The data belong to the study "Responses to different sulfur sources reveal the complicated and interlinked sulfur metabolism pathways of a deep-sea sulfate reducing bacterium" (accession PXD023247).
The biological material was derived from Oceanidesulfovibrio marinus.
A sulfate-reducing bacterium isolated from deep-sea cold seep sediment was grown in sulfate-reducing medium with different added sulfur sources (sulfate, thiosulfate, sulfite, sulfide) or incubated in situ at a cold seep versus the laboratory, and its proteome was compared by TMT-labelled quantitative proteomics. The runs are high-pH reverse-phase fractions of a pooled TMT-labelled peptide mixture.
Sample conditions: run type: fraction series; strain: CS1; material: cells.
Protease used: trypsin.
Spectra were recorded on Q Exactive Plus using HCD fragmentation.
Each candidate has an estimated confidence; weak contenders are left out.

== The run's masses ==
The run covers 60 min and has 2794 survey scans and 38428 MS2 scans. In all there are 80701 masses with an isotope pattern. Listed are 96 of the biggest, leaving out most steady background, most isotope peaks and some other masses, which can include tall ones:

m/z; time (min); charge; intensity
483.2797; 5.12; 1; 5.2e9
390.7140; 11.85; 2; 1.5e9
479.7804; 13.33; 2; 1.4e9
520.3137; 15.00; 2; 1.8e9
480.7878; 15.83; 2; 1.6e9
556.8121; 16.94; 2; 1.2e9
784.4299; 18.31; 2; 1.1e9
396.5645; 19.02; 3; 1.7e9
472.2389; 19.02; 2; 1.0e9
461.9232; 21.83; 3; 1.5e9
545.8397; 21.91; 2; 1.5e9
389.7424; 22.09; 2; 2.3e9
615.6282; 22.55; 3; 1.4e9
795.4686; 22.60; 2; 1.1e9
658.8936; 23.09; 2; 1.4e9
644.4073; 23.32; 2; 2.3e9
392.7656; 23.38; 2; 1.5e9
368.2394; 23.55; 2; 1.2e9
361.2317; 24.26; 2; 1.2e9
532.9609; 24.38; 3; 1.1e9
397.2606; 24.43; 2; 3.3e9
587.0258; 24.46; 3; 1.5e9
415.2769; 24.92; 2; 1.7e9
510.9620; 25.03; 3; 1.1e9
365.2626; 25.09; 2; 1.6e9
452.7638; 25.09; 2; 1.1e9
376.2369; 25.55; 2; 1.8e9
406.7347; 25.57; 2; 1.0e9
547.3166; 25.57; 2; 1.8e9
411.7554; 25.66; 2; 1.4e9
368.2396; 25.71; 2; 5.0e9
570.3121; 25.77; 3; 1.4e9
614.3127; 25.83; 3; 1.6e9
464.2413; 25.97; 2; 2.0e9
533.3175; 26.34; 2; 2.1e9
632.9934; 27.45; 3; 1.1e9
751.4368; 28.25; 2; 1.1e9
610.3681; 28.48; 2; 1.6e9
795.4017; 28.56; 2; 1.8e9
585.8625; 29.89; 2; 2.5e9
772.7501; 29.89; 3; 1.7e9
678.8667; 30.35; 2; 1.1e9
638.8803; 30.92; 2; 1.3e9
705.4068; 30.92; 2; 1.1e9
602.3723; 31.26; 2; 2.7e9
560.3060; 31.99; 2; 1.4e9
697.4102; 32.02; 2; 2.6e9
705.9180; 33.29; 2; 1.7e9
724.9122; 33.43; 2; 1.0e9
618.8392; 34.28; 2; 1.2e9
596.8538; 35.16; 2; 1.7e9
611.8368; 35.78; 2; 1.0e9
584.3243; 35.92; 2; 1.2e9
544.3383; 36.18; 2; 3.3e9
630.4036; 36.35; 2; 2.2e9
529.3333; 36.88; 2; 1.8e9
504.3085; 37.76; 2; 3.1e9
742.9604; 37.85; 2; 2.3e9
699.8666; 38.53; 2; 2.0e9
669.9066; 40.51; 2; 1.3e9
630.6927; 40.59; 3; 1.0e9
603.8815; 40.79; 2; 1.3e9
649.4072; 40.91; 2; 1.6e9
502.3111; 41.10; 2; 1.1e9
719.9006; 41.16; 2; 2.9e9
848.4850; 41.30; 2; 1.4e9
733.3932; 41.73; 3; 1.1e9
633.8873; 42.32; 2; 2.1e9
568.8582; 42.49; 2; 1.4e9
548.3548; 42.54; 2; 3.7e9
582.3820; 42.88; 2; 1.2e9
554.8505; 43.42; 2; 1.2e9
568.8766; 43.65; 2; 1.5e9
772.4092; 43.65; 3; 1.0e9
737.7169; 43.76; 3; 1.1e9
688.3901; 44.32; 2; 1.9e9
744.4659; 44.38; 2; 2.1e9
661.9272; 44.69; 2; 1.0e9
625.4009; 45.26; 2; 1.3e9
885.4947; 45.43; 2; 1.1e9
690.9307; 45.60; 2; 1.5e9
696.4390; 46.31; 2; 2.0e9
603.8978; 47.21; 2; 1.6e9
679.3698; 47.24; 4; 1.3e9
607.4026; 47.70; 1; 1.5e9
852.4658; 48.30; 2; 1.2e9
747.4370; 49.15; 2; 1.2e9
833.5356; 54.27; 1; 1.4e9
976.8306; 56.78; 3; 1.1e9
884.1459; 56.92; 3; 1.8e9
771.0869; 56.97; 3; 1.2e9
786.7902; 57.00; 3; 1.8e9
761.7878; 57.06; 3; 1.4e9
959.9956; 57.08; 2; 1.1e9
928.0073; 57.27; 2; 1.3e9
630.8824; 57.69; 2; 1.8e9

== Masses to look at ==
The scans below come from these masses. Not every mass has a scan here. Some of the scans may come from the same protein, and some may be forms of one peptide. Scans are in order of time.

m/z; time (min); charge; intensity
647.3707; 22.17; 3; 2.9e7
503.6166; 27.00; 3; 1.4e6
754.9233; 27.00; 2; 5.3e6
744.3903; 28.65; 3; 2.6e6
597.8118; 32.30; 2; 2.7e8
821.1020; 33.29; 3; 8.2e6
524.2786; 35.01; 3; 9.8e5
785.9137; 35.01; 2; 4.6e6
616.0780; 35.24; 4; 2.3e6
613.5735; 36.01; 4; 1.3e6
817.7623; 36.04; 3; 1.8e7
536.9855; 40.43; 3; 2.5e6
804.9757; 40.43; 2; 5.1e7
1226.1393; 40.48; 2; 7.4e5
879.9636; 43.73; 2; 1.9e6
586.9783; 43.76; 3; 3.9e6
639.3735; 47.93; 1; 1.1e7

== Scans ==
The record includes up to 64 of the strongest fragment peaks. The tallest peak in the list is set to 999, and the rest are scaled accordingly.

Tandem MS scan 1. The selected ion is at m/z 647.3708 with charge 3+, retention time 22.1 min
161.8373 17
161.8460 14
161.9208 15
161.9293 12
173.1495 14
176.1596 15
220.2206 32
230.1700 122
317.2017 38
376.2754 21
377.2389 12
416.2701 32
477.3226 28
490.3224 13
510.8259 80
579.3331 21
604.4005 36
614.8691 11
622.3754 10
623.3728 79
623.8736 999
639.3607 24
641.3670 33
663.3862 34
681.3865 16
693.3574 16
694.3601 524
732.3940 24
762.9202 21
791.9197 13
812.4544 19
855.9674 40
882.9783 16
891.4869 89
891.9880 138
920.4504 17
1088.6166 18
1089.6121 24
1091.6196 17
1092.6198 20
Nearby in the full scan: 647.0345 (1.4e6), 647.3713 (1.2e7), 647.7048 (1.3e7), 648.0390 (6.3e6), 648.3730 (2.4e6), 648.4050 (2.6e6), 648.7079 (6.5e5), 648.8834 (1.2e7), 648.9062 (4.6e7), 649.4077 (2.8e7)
Sequences that fit:
* (tmt)-SVYDPEK(tmt)GETK(tmt), probability 0.99
Source protein: Adenylyl-sulfate reductase subunit alpha (DQK91_00230, A0A6P1ZPA3)
Fragment matches:
230.1700  whole tag
317.2017  b1
376.2754  y1
416.2701  b2
477.3226  y2
510.8259  y5++
579.3331  b3
614.8691  y7-H2O++
623.8736  y7++
639.3607  b7++
641.3670  parent-H2O+++
663.3862  y4
681.3865  y8++
694.3601  b4
732.3940  b9++
762.9202  y9++
812.4544  y10++
920.4504  b6

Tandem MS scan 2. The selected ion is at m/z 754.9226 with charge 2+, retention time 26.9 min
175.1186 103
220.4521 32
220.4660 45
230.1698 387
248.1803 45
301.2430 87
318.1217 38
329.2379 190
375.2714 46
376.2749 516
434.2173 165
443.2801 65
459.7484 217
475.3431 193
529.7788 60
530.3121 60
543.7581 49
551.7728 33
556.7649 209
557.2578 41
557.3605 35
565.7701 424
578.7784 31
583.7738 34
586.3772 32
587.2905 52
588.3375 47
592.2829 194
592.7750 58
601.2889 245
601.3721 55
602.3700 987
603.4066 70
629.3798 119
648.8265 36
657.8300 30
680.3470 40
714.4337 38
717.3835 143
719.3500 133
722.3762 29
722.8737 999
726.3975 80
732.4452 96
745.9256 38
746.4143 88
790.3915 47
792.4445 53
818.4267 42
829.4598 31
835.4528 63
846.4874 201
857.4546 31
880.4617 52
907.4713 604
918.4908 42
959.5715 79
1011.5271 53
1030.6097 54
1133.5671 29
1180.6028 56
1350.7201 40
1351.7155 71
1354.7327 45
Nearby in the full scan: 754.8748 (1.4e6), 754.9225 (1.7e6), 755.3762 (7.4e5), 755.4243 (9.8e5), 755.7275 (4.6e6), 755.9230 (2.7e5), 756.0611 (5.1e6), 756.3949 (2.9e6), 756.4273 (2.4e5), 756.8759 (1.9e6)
Sequences that fit:
* (tmt)-VNSVYDPEK(tmt), probability 0.99
Source protein: Adenylyl-sulfate reductase subunit alpha (DQK91_00230, A0A6P1ZPA3)
Fragment matches:
230.1698  whole tag
301.2430  a1
329.2379  b1
376.2749  y1
443.2801  b2
530.3121  b3
602.3700  y3
629.3798  b4
746.4143  parent-NH3++
792.4445  b5
880.4617  y5
907.4713  b6
1133.5671  b8
1180.6028  y8

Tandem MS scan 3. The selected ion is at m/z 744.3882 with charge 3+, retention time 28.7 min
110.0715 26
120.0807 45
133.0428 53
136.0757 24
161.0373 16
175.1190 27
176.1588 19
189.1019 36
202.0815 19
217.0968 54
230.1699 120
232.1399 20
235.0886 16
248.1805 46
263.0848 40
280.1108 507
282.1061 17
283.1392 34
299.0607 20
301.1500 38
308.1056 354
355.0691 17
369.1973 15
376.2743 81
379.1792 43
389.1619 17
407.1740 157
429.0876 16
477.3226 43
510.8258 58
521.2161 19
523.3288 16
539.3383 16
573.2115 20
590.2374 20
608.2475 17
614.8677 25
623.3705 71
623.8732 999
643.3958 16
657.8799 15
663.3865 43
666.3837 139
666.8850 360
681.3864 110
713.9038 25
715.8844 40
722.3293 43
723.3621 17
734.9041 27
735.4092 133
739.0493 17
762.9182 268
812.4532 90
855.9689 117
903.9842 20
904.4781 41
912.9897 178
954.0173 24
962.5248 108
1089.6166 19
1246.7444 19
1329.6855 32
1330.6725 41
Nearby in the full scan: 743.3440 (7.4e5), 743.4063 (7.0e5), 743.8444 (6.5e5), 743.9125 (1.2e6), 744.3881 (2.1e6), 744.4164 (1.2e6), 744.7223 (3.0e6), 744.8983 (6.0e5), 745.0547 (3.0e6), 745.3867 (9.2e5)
Against scan 1, the neutral mass is about 291.05 Da heavier. Shared peaks include that scan's y1, y2, y4, y5++, y7++, y8++, y9++ and y10++. Shifted by that mass: that scan's b1 to 608.2475 (b5 here).
Sequences that fit:
* C(cam)FVNSVYDPEK(tmt)GETK(tmt), probability 0.99
Source protein: Adenylyl-sulfate reductase subunit alpha (DQK91_00230, A0A6P1ZPA3)
Fragment matches:
120.0807  immonium F
133.0428  a1
136.0757  immonium Y
202.0815  internal NS
230.1699  whole tag
280.1108  a2
283.1392  internal VNS-H2O
301.1500  internal VNS
308.1056  b2
376.2743  y1
379.1792  a3
389.1619  b3-H2O
407.1740  b3
477.3226  y2
510.8258  y5++
521.2161  b4
590.2374  b5-H2O
608.2475  b5
614.8677  y7-H2O++
623.8732  y7++
663.3865  y4
681.3864  y8++
762.9182  y9++
812.4532  y10++
855.9689  y11++
903.9842  y12-H2O++
904.4781  y12-NH3++
912.9897  y12++
954.0173  y13-NH3++
962.5248  y13++
1246.7444  y7

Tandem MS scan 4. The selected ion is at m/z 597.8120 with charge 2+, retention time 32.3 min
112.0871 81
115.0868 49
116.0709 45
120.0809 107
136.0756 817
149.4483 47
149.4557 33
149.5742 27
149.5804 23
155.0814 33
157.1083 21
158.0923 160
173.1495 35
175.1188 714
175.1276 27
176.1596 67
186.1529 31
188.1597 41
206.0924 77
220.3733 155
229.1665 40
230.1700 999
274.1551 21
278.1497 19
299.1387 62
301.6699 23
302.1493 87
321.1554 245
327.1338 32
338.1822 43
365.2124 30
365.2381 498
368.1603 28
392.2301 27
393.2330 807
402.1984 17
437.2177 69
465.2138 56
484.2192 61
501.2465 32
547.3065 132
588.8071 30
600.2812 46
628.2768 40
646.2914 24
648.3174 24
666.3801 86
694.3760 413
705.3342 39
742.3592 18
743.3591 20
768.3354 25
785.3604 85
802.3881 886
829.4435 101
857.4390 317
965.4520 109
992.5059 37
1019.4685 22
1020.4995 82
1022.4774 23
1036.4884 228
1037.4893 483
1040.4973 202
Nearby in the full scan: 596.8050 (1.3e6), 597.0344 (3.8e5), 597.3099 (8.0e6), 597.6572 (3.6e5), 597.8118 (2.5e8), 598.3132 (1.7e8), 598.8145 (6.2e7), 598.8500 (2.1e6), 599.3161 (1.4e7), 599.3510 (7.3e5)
Sequences that fit:
* (tmt)-YPGFYYR, probability 0.99
Source protein: Adenylyl-sulfate reductase subunit alpha (DQK91_00230, A0A6P1ZPA3)
Fragment matches:
112.0871  immonium R-NH3
120.0809  immonium F
136.0756  immonium Y
155.0814  internal PG
157.1083  y1-H2O
158.0923  y1-NH3
175.1188  y1
230.1700  whole tag
299.1387  internal YY-CO
302.1493  internal PGF
321.1554  y2-NH3
327.1338  internal YY
338.1822  y2
365.2381  a1
368.1603  internal GFY
393.2330  b1
465.2138  internal PGFY
484.2192  y3-NH3
501.2465  y3
547.3065  b3
588.8071  parent-H2O++
628.2768  internal PGFYY
648.3174  y4
666.3801  a4
694.3760  b4
705.3342  y5
785.3604  y6-NH3
802.3881  y6
829.4435  a5
857.4390  b5
992.5059  a6
1020.4995  b6

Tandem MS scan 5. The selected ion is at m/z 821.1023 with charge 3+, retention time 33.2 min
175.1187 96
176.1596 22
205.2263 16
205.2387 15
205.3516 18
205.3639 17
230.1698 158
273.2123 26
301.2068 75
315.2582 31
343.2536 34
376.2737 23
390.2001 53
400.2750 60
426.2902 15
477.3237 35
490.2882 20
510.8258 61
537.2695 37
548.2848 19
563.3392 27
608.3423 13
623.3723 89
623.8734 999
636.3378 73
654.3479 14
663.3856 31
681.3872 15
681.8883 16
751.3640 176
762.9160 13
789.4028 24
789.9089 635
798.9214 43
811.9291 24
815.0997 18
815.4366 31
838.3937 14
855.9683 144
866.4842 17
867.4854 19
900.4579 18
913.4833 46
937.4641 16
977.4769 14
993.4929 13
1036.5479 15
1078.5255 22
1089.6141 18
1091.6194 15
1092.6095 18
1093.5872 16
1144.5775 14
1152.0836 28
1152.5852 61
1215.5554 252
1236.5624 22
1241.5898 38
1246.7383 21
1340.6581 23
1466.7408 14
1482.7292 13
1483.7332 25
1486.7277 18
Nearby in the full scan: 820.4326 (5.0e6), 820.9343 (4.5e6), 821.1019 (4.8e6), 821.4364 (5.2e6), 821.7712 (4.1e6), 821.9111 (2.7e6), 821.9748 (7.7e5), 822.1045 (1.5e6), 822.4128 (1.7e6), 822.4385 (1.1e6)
Against scan 3, the neutral mass is about 230.14 Da heavier. Recurring here: that scan's y2, y4, y5++, y7, y7++, y8++, y9++ and y11++. Moved by the same mass: that scan's b4 to 751.3640, b5 to 838.3937.
Sequences that fit:
* (tmt)-C(cam)FVN(deam)SVYDPEK(tmt)GETK(tmt), probability 0.99
Source protein: Adenylyl-sulfate reductase subunit alpha (DQK91_00230, A0A6P1ZPA3)
Fragment matches:
230.1698  whole tag
376.2737  y1
390.2001  b1
477.3237  y2
510.8258  y5++
537.2695  b2
608.3423  a3
623.8734  y7++
636.3378  b3
663.3856  y4
681.3872  y8++
681.8883  y8++ 13C
751.3640  b4
762.9160  y9++
815.0997  parent-H2O+++
815.4366  parent-H2O+++ 13C
838.3937  b5
855.9683  y11++
913.4833  y12++
937.4641  b6
1036.5479  y14++
1215.5554  b8
1246.7383  y7

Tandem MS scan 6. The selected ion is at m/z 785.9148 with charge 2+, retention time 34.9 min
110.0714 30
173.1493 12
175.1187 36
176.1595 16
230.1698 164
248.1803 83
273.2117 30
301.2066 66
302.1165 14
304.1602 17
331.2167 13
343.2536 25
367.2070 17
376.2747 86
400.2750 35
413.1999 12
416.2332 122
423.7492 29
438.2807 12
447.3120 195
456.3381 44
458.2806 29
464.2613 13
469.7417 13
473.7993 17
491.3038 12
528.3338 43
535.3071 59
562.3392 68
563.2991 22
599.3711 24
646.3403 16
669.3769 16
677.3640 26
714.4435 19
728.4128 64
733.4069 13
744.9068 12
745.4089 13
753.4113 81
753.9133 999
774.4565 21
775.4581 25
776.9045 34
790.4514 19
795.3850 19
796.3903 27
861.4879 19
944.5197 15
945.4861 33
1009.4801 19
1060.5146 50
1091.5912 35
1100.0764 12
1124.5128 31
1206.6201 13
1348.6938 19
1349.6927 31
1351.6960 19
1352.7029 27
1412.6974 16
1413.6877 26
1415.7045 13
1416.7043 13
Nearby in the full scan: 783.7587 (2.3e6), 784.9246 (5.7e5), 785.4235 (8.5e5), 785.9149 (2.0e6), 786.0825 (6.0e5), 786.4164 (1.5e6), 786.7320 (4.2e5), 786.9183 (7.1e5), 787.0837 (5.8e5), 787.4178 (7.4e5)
Sequences that fit:
* (tmt)-ADFM(ox)ALDDAK(tmt), probability 0.99
Source protein: Adenylyl-sulfate reductase subunit alpha (DQK91_00230, A0A6P1ZPA3)
Fragment matches:
230.1698  whole tag
273.2117  a1
301.2066  b1
376.2747  y1
416.2332  b2
447.3120  y2
535.3071  a3
562.3392  y3
563.2991  b3
646.3403  b4-CH4SO
677.3640  y4
753.9133  parent-CH4SO++
776.9045  parent-H2O++
790.4514  y5
861.4879  y6
944.5197  y7-CH4SO
945.4861  b7-CH4SO
1009.4801  b7
1060.5146  b8-CH4SO
1091.5912  y8-CH4SO
1124.5128  b8
1206.6201  y9-CH4SO

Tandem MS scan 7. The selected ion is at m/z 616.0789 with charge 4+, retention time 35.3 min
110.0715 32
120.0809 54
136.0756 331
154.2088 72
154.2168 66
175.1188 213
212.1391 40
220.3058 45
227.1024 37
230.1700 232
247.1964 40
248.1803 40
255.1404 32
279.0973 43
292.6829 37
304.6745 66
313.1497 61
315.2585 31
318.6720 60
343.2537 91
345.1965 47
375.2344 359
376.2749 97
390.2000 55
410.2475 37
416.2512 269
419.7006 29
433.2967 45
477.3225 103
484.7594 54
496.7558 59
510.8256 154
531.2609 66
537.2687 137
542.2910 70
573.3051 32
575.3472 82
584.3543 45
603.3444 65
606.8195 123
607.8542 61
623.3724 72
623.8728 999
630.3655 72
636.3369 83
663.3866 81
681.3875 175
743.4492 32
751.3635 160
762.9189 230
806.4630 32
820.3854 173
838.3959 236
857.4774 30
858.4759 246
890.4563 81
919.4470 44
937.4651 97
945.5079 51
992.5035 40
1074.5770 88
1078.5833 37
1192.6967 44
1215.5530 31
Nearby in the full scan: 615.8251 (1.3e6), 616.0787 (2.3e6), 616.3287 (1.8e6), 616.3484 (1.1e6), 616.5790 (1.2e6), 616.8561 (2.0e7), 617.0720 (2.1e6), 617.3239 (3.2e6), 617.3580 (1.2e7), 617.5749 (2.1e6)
The same neutral mass as scan 5, in a different charge state, but 2 min later. Recurring here: scan 5's b8, y1, y2, y4, y5++, y7++, y8++ and y9++.
Sequences that fit:
* (tmt)-C(cam)FVN(deam)SVYDPEK(tmt)GETK(tmt), probability 0.99
Source protein: Adenylyl-sulfate reductase subunit alpha (DQK91_00230, A0A6P1ZPA3)
Fragment matches:
120.0809  immonium F
136.0756  immonium Y
227.1024  internal PE
230.1700  whole tag
279.0973  internal YD
376.2749  y1
390.2000  b1
416.2512  y7+++
477.3225  y2
510.8256  y5++
537.2687  b2
575.3472  y6++
623.8728  y7++
636.3369  b3
663.3866  y4
681.3875  y8++
751.3635  b4
762.9189  y9++
820.3854  b5-H2O
838.3959  b5
919.4470  b6-H2O
937.4651  b6
1215.5530  b8

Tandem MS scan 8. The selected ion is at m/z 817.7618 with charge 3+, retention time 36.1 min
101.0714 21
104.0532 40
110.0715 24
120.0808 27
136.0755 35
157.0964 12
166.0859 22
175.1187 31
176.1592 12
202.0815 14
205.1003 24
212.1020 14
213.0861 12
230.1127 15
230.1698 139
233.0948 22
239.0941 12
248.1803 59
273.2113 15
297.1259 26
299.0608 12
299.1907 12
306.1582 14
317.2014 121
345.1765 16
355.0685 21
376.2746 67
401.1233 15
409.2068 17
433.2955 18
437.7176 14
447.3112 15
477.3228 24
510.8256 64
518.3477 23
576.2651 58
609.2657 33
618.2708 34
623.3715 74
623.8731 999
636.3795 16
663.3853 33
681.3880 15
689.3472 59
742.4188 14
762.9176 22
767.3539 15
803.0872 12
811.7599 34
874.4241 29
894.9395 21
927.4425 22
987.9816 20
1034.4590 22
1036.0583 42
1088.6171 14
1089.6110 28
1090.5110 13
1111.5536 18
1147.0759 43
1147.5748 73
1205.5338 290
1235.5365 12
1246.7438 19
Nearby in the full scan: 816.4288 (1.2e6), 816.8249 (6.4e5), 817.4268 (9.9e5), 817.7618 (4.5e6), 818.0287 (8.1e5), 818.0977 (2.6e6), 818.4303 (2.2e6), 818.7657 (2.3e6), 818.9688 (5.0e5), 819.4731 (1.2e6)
Compared with scan 3, this peptide measures about 220.12 Da heavier. Shared peaks include scan 3's y1, y2, y4, y5++, y7, y7++, y8++ and y9++.
Sequences that fit:
* (tmt)-C(triox)FVNSVYDPEK(tmt)GETK(tmt), probability 0.85
Source protein: Adenylyl-sulfate reductase subunit alpha (DQK91_00230, A0A6P1ZPA3)
Fragment matches:
120.0808  immonium F
136.0755  immonium Y
202.0815  internal NS
213.0861  internal DP
230.1698  whole tag
376.2746  y1
477.3228  y2
510.8256  y5++
623.8731  y7++
663.3853  y4
681.3880  y8++
762.9176  y9++
811.7599  parent-H2O+++
894.9395  b11++
927.4425  b6
987.9816  b13++
1036.0583  y14++
1090.5110  b7
1205.5338  b8
1246.7438  y7

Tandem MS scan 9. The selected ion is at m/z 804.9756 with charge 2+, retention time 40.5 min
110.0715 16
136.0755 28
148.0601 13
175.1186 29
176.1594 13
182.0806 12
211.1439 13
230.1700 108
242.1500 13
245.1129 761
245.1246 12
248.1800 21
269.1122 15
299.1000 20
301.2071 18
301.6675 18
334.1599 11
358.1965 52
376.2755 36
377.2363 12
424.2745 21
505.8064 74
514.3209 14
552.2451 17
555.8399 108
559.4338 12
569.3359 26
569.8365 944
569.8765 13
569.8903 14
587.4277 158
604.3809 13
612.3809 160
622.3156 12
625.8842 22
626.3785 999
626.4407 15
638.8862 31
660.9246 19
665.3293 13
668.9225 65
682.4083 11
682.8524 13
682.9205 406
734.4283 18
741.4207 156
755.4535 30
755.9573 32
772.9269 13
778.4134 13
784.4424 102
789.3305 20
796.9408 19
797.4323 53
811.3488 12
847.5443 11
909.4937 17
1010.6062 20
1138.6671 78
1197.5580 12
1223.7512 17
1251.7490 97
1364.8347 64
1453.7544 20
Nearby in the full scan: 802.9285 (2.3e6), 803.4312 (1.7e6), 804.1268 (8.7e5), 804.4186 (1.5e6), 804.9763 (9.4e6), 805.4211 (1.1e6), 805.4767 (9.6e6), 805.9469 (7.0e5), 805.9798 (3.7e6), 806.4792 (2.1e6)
Sequences that fit:
* (tmt)-K(tmt)PYYQIIPE, probability 0.99
Source protein: Adenylyl-sulfate reductase subunit alpha (DQK91_00230, A0A6P1ZPA3)
Fragment matches:
136.0755  immonium Y
148.0601  y1
211.1439  internal IP
230.1700  whole tag
242.1500  internal QI
245.1129  y2
358.1965  y3
505.8064  b4++
552.2451  internal PYYQ
559.4338  a1
569.8365  b5++
587.4277  b1
626.3785  b6++
665.3293  internal PYYQI
682.9205  b7++
778.4134  internal PYYQII
847.5443  b3
1010.6062  b4
1138.6671  b5
1223.7512  a6
1251.7490  b6
1364.8347  b7

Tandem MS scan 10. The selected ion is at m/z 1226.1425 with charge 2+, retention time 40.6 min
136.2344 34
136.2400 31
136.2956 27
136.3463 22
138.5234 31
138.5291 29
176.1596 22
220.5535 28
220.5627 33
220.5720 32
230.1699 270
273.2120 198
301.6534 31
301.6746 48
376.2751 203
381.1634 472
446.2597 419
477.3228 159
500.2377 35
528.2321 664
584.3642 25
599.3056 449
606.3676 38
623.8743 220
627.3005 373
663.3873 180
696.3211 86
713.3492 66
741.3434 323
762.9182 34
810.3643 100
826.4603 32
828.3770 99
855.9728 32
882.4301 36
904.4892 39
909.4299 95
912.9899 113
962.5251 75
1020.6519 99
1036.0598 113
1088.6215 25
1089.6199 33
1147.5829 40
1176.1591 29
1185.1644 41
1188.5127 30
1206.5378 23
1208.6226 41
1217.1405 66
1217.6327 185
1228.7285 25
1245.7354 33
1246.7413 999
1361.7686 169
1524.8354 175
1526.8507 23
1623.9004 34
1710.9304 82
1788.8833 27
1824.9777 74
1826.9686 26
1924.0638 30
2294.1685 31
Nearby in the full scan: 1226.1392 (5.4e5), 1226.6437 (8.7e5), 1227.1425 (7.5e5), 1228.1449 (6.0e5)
Same neutral mass as scan 8, at another charge, but 4 min later. The peaks in common include scan 8's y1, y2, y4, y7, y7++, y9++ and y14++.
Sequences that fit:
* (tmt)-C(triox)FVNSVYDPEK(tmt)GETK(tmt), probability 0.90
Source protein: Adenylyl-sulfate reductase subunit alpha (DQK91_00230, A0A6P1ZPA3)
Fragment matches:
230.1699  whole tag
376.2751  y1
381.1634  b1
477.3228  y2
500.2377  a2
528.2321  b2
584.3642  internal PEK(tmt)
599.3056  a3
606.3676  y3
623.8743  y7++
627.3005  b3
663.3873  y4
713.3492  a4
741.3434  b4
762.9182  y9++
810.3643  b5-H2O
828.3770  b5
855.9728  y11++
909.4299  b6-H2O
912.9899  y12++
962.5251  y13++
1020.6519  y5
1036.0598  y14++
1188.5127  b8-NH3
1217.1405  parent-H2O++
1217.6327  parent-NH3++
1228.7285  y7-H2O
1246.7413  y7
1361.7686  y8
1524.8354  y9
1623.9004  y10
1710.9304  y11
1788.8833  b11
1824.9777  y12

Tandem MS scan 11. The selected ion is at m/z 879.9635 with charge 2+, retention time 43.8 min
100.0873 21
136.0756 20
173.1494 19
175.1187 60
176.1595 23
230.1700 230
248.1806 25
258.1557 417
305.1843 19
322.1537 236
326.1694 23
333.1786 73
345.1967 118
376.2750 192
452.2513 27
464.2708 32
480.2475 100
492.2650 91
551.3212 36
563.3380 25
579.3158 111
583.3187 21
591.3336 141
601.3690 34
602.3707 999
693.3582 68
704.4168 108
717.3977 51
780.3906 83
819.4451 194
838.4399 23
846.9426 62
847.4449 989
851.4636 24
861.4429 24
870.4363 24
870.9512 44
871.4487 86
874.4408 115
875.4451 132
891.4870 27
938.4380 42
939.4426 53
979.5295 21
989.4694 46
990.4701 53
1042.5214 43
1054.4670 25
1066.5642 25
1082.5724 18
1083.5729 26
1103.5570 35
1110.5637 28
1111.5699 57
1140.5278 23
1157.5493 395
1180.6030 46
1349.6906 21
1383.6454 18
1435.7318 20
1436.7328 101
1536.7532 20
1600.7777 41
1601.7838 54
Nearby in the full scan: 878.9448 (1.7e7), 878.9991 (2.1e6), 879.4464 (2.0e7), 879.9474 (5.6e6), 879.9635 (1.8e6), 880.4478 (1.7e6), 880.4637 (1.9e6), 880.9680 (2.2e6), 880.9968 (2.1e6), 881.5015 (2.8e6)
Relative to scan 2, the neutral mass is about 250.08 Da heavier. Shared peaks include that scan's y1, y3 and y8. Moved by the same mass: that scan's b1 to 579.3158 (b3 here), b2 to 693.3582 (b4 here), b3 to 780.3906 (b5 here), b5 to 1042.5214 (b7 here), b6 to 1157.5493 (b8 here).
Sequences that fit:
* (tmt)-CFVNSVYDPEK(tmt), probability 0.99
Source protein: Adenylyl-sulfate reductase subunit alpha (DQK91_00230, A0A6P1ZPA3)
Fragment matches:
136.0756  immonium Y
230.1700  whole tag
305.1843  a1
333.1786  b1
376.2750  y1
452.2513  a2
480.2475  b2
551.3212  a3
579.3158  b3
602.3707  y3
693.3582  b4
717.3977  y4
780.3906  b5
861.4429  b6-H2O
870.9512  parent-H2O++
871.4487  parent-NH3++
979.5295  y6
1042.5214  b7
1066.5642  y7
1140.5278  b8-NH3
1157.5493  b8
1180.6030  y8
1383.6454  b10

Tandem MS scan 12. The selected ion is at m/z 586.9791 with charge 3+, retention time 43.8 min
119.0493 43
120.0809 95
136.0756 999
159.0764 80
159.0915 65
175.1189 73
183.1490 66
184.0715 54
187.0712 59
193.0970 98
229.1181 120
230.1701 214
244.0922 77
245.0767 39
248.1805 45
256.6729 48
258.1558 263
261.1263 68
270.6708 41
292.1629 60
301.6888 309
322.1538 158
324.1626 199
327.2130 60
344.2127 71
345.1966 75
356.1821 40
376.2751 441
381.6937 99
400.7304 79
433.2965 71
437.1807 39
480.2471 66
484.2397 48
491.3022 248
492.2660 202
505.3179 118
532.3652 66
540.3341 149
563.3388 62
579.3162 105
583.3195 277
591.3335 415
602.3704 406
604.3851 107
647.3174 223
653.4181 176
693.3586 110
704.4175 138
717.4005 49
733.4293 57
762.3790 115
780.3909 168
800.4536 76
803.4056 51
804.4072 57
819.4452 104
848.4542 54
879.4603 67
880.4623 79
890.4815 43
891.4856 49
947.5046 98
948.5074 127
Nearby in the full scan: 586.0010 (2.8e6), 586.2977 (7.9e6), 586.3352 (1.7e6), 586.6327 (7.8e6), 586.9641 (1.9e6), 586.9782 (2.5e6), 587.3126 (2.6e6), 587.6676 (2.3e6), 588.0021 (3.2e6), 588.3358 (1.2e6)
The same neutral mass as scan 11, in a different charge state and at about the same time. The peaks in common include that scan's b2, b3, b4, b5, y1, y3 and y4.
Sequences that fit:
* (tmt)-CFVNSVYDPEK(tmt), probability 0.99
Source protein: Adenylyl-sulfate reductase subunit alpha (DQK91_00230, A0A6P1ZPA3)
Fragment matches:
120.0809  immonium F
136.0756  immonium Y
230.1701  whole tag
301.6888  y3++
376.2751  y1
480.2471  b2
505.3179  y2
579.3162  b3
602.3704  y3
693.3586  b4
717.4005  y4
762.3790  b5-H2O
780.3909  b5
879.4603  b6
880.4623  y5

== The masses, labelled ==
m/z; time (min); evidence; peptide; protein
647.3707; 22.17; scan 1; (tmt)-SVYDPEK(tmt)GETK(tmt); Adenylyl-sulfate reductase subunit alpha (A0A6P1ZPA3)
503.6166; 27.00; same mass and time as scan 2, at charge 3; (tmt)-VNSVYDPEK(tmt); Adenylyl-sulfate reductase subunit alpha (A0A6P1ZPA3)
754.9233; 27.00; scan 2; (tmt)-VNSVYDPEK(tmt); Adenylyl-sulfate reductase subunit alpha (A0A6P1ZPA3)
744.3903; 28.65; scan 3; C(cam)FVNSVYDPEK(tmt)GETK(tmt); Adenylyl-sulfate reductase subunit alpha (A0A6P1ZPA3)
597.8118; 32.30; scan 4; (tmt)-YPGFYYR; Adenylyl-sulfate reductase subunit alpha (A0A6P1ZPA3)
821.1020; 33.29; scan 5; (tmt)-C(cam)FVN(deam)SVYDPEK(tmt)GETK(tmt); Adenylyl-sulfate reductase subunit alpha (A0A6P1ZPA3)
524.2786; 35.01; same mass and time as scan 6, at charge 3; (tmt)-ADFM(ox)ALDDAK(tmt); Adenylyl-sulfate reductase subunit alpha (A0A6P1ZPA3)
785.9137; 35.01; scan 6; (tmt)-ADFM(ox)ALDDAK(tmt); Adenylyl-sulfate reductase subunit alpha (A0A6P1ZPA3)
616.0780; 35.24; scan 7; (tmt)-C(cam)FVN(deam)SVYDPEK(tmt)GETK(tmt); Adenylyl-sulfate reductase subunit alpha (A0A6P1ZPA3)
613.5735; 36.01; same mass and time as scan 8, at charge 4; (tmt)-C(triox)FVNSVYDPEK(tmt)GETK(tmt); Adenylyl-sulfate reductase subunit alpha (A0A6P1ZPA3)
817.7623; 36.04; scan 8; (tmt)-C(triox)FVNSVYDPEK(tmt)GETK(tmt); Adenylyl-sulfate reductase subunit alpha (A0A6P1ZPA3)
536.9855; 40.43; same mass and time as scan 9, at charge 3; (tmt)-K(tmt)PYYQIIPE; Adenylyl-sulfate reductase subunit alpha (A0A6P1ZPA3)
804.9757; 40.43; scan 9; (tmt)-K(tmt)PYYQIIPE; Adenylyl-sulfate reductase subunit alpha (A0A6P1ZPA3)
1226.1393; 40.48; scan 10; (tmt)-C(triox)FVNSVYDPEK(tmt)GETK(tmt); Adenylyl-sulfate reductase subunit alpha (A0A6P1ZPA3)
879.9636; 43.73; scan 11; (tmt)-CFVNSVYDPEK(tmt); Adenylyl-sulfate reductase subunit alpha (A0A6P1ZPA3)
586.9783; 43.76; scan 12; (tmt)-CFVNSVYDPEK(tmt); Adenylyl-sulfate reductase subunit alpha (A0A6P1ZPA3)
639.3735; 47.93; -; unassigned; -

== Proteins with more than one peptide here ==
- Scans 1, 2, 3, 4, 5, 6, 7, 8, 9, 10, 11 and 12: 7 peptides of Adenylyl-sulfate reductase subunit alpha (DQK91_00230, A0A6P1ZPA3). These scans cover residues 619-635, 638-652 and 656-664 of its 664 residues.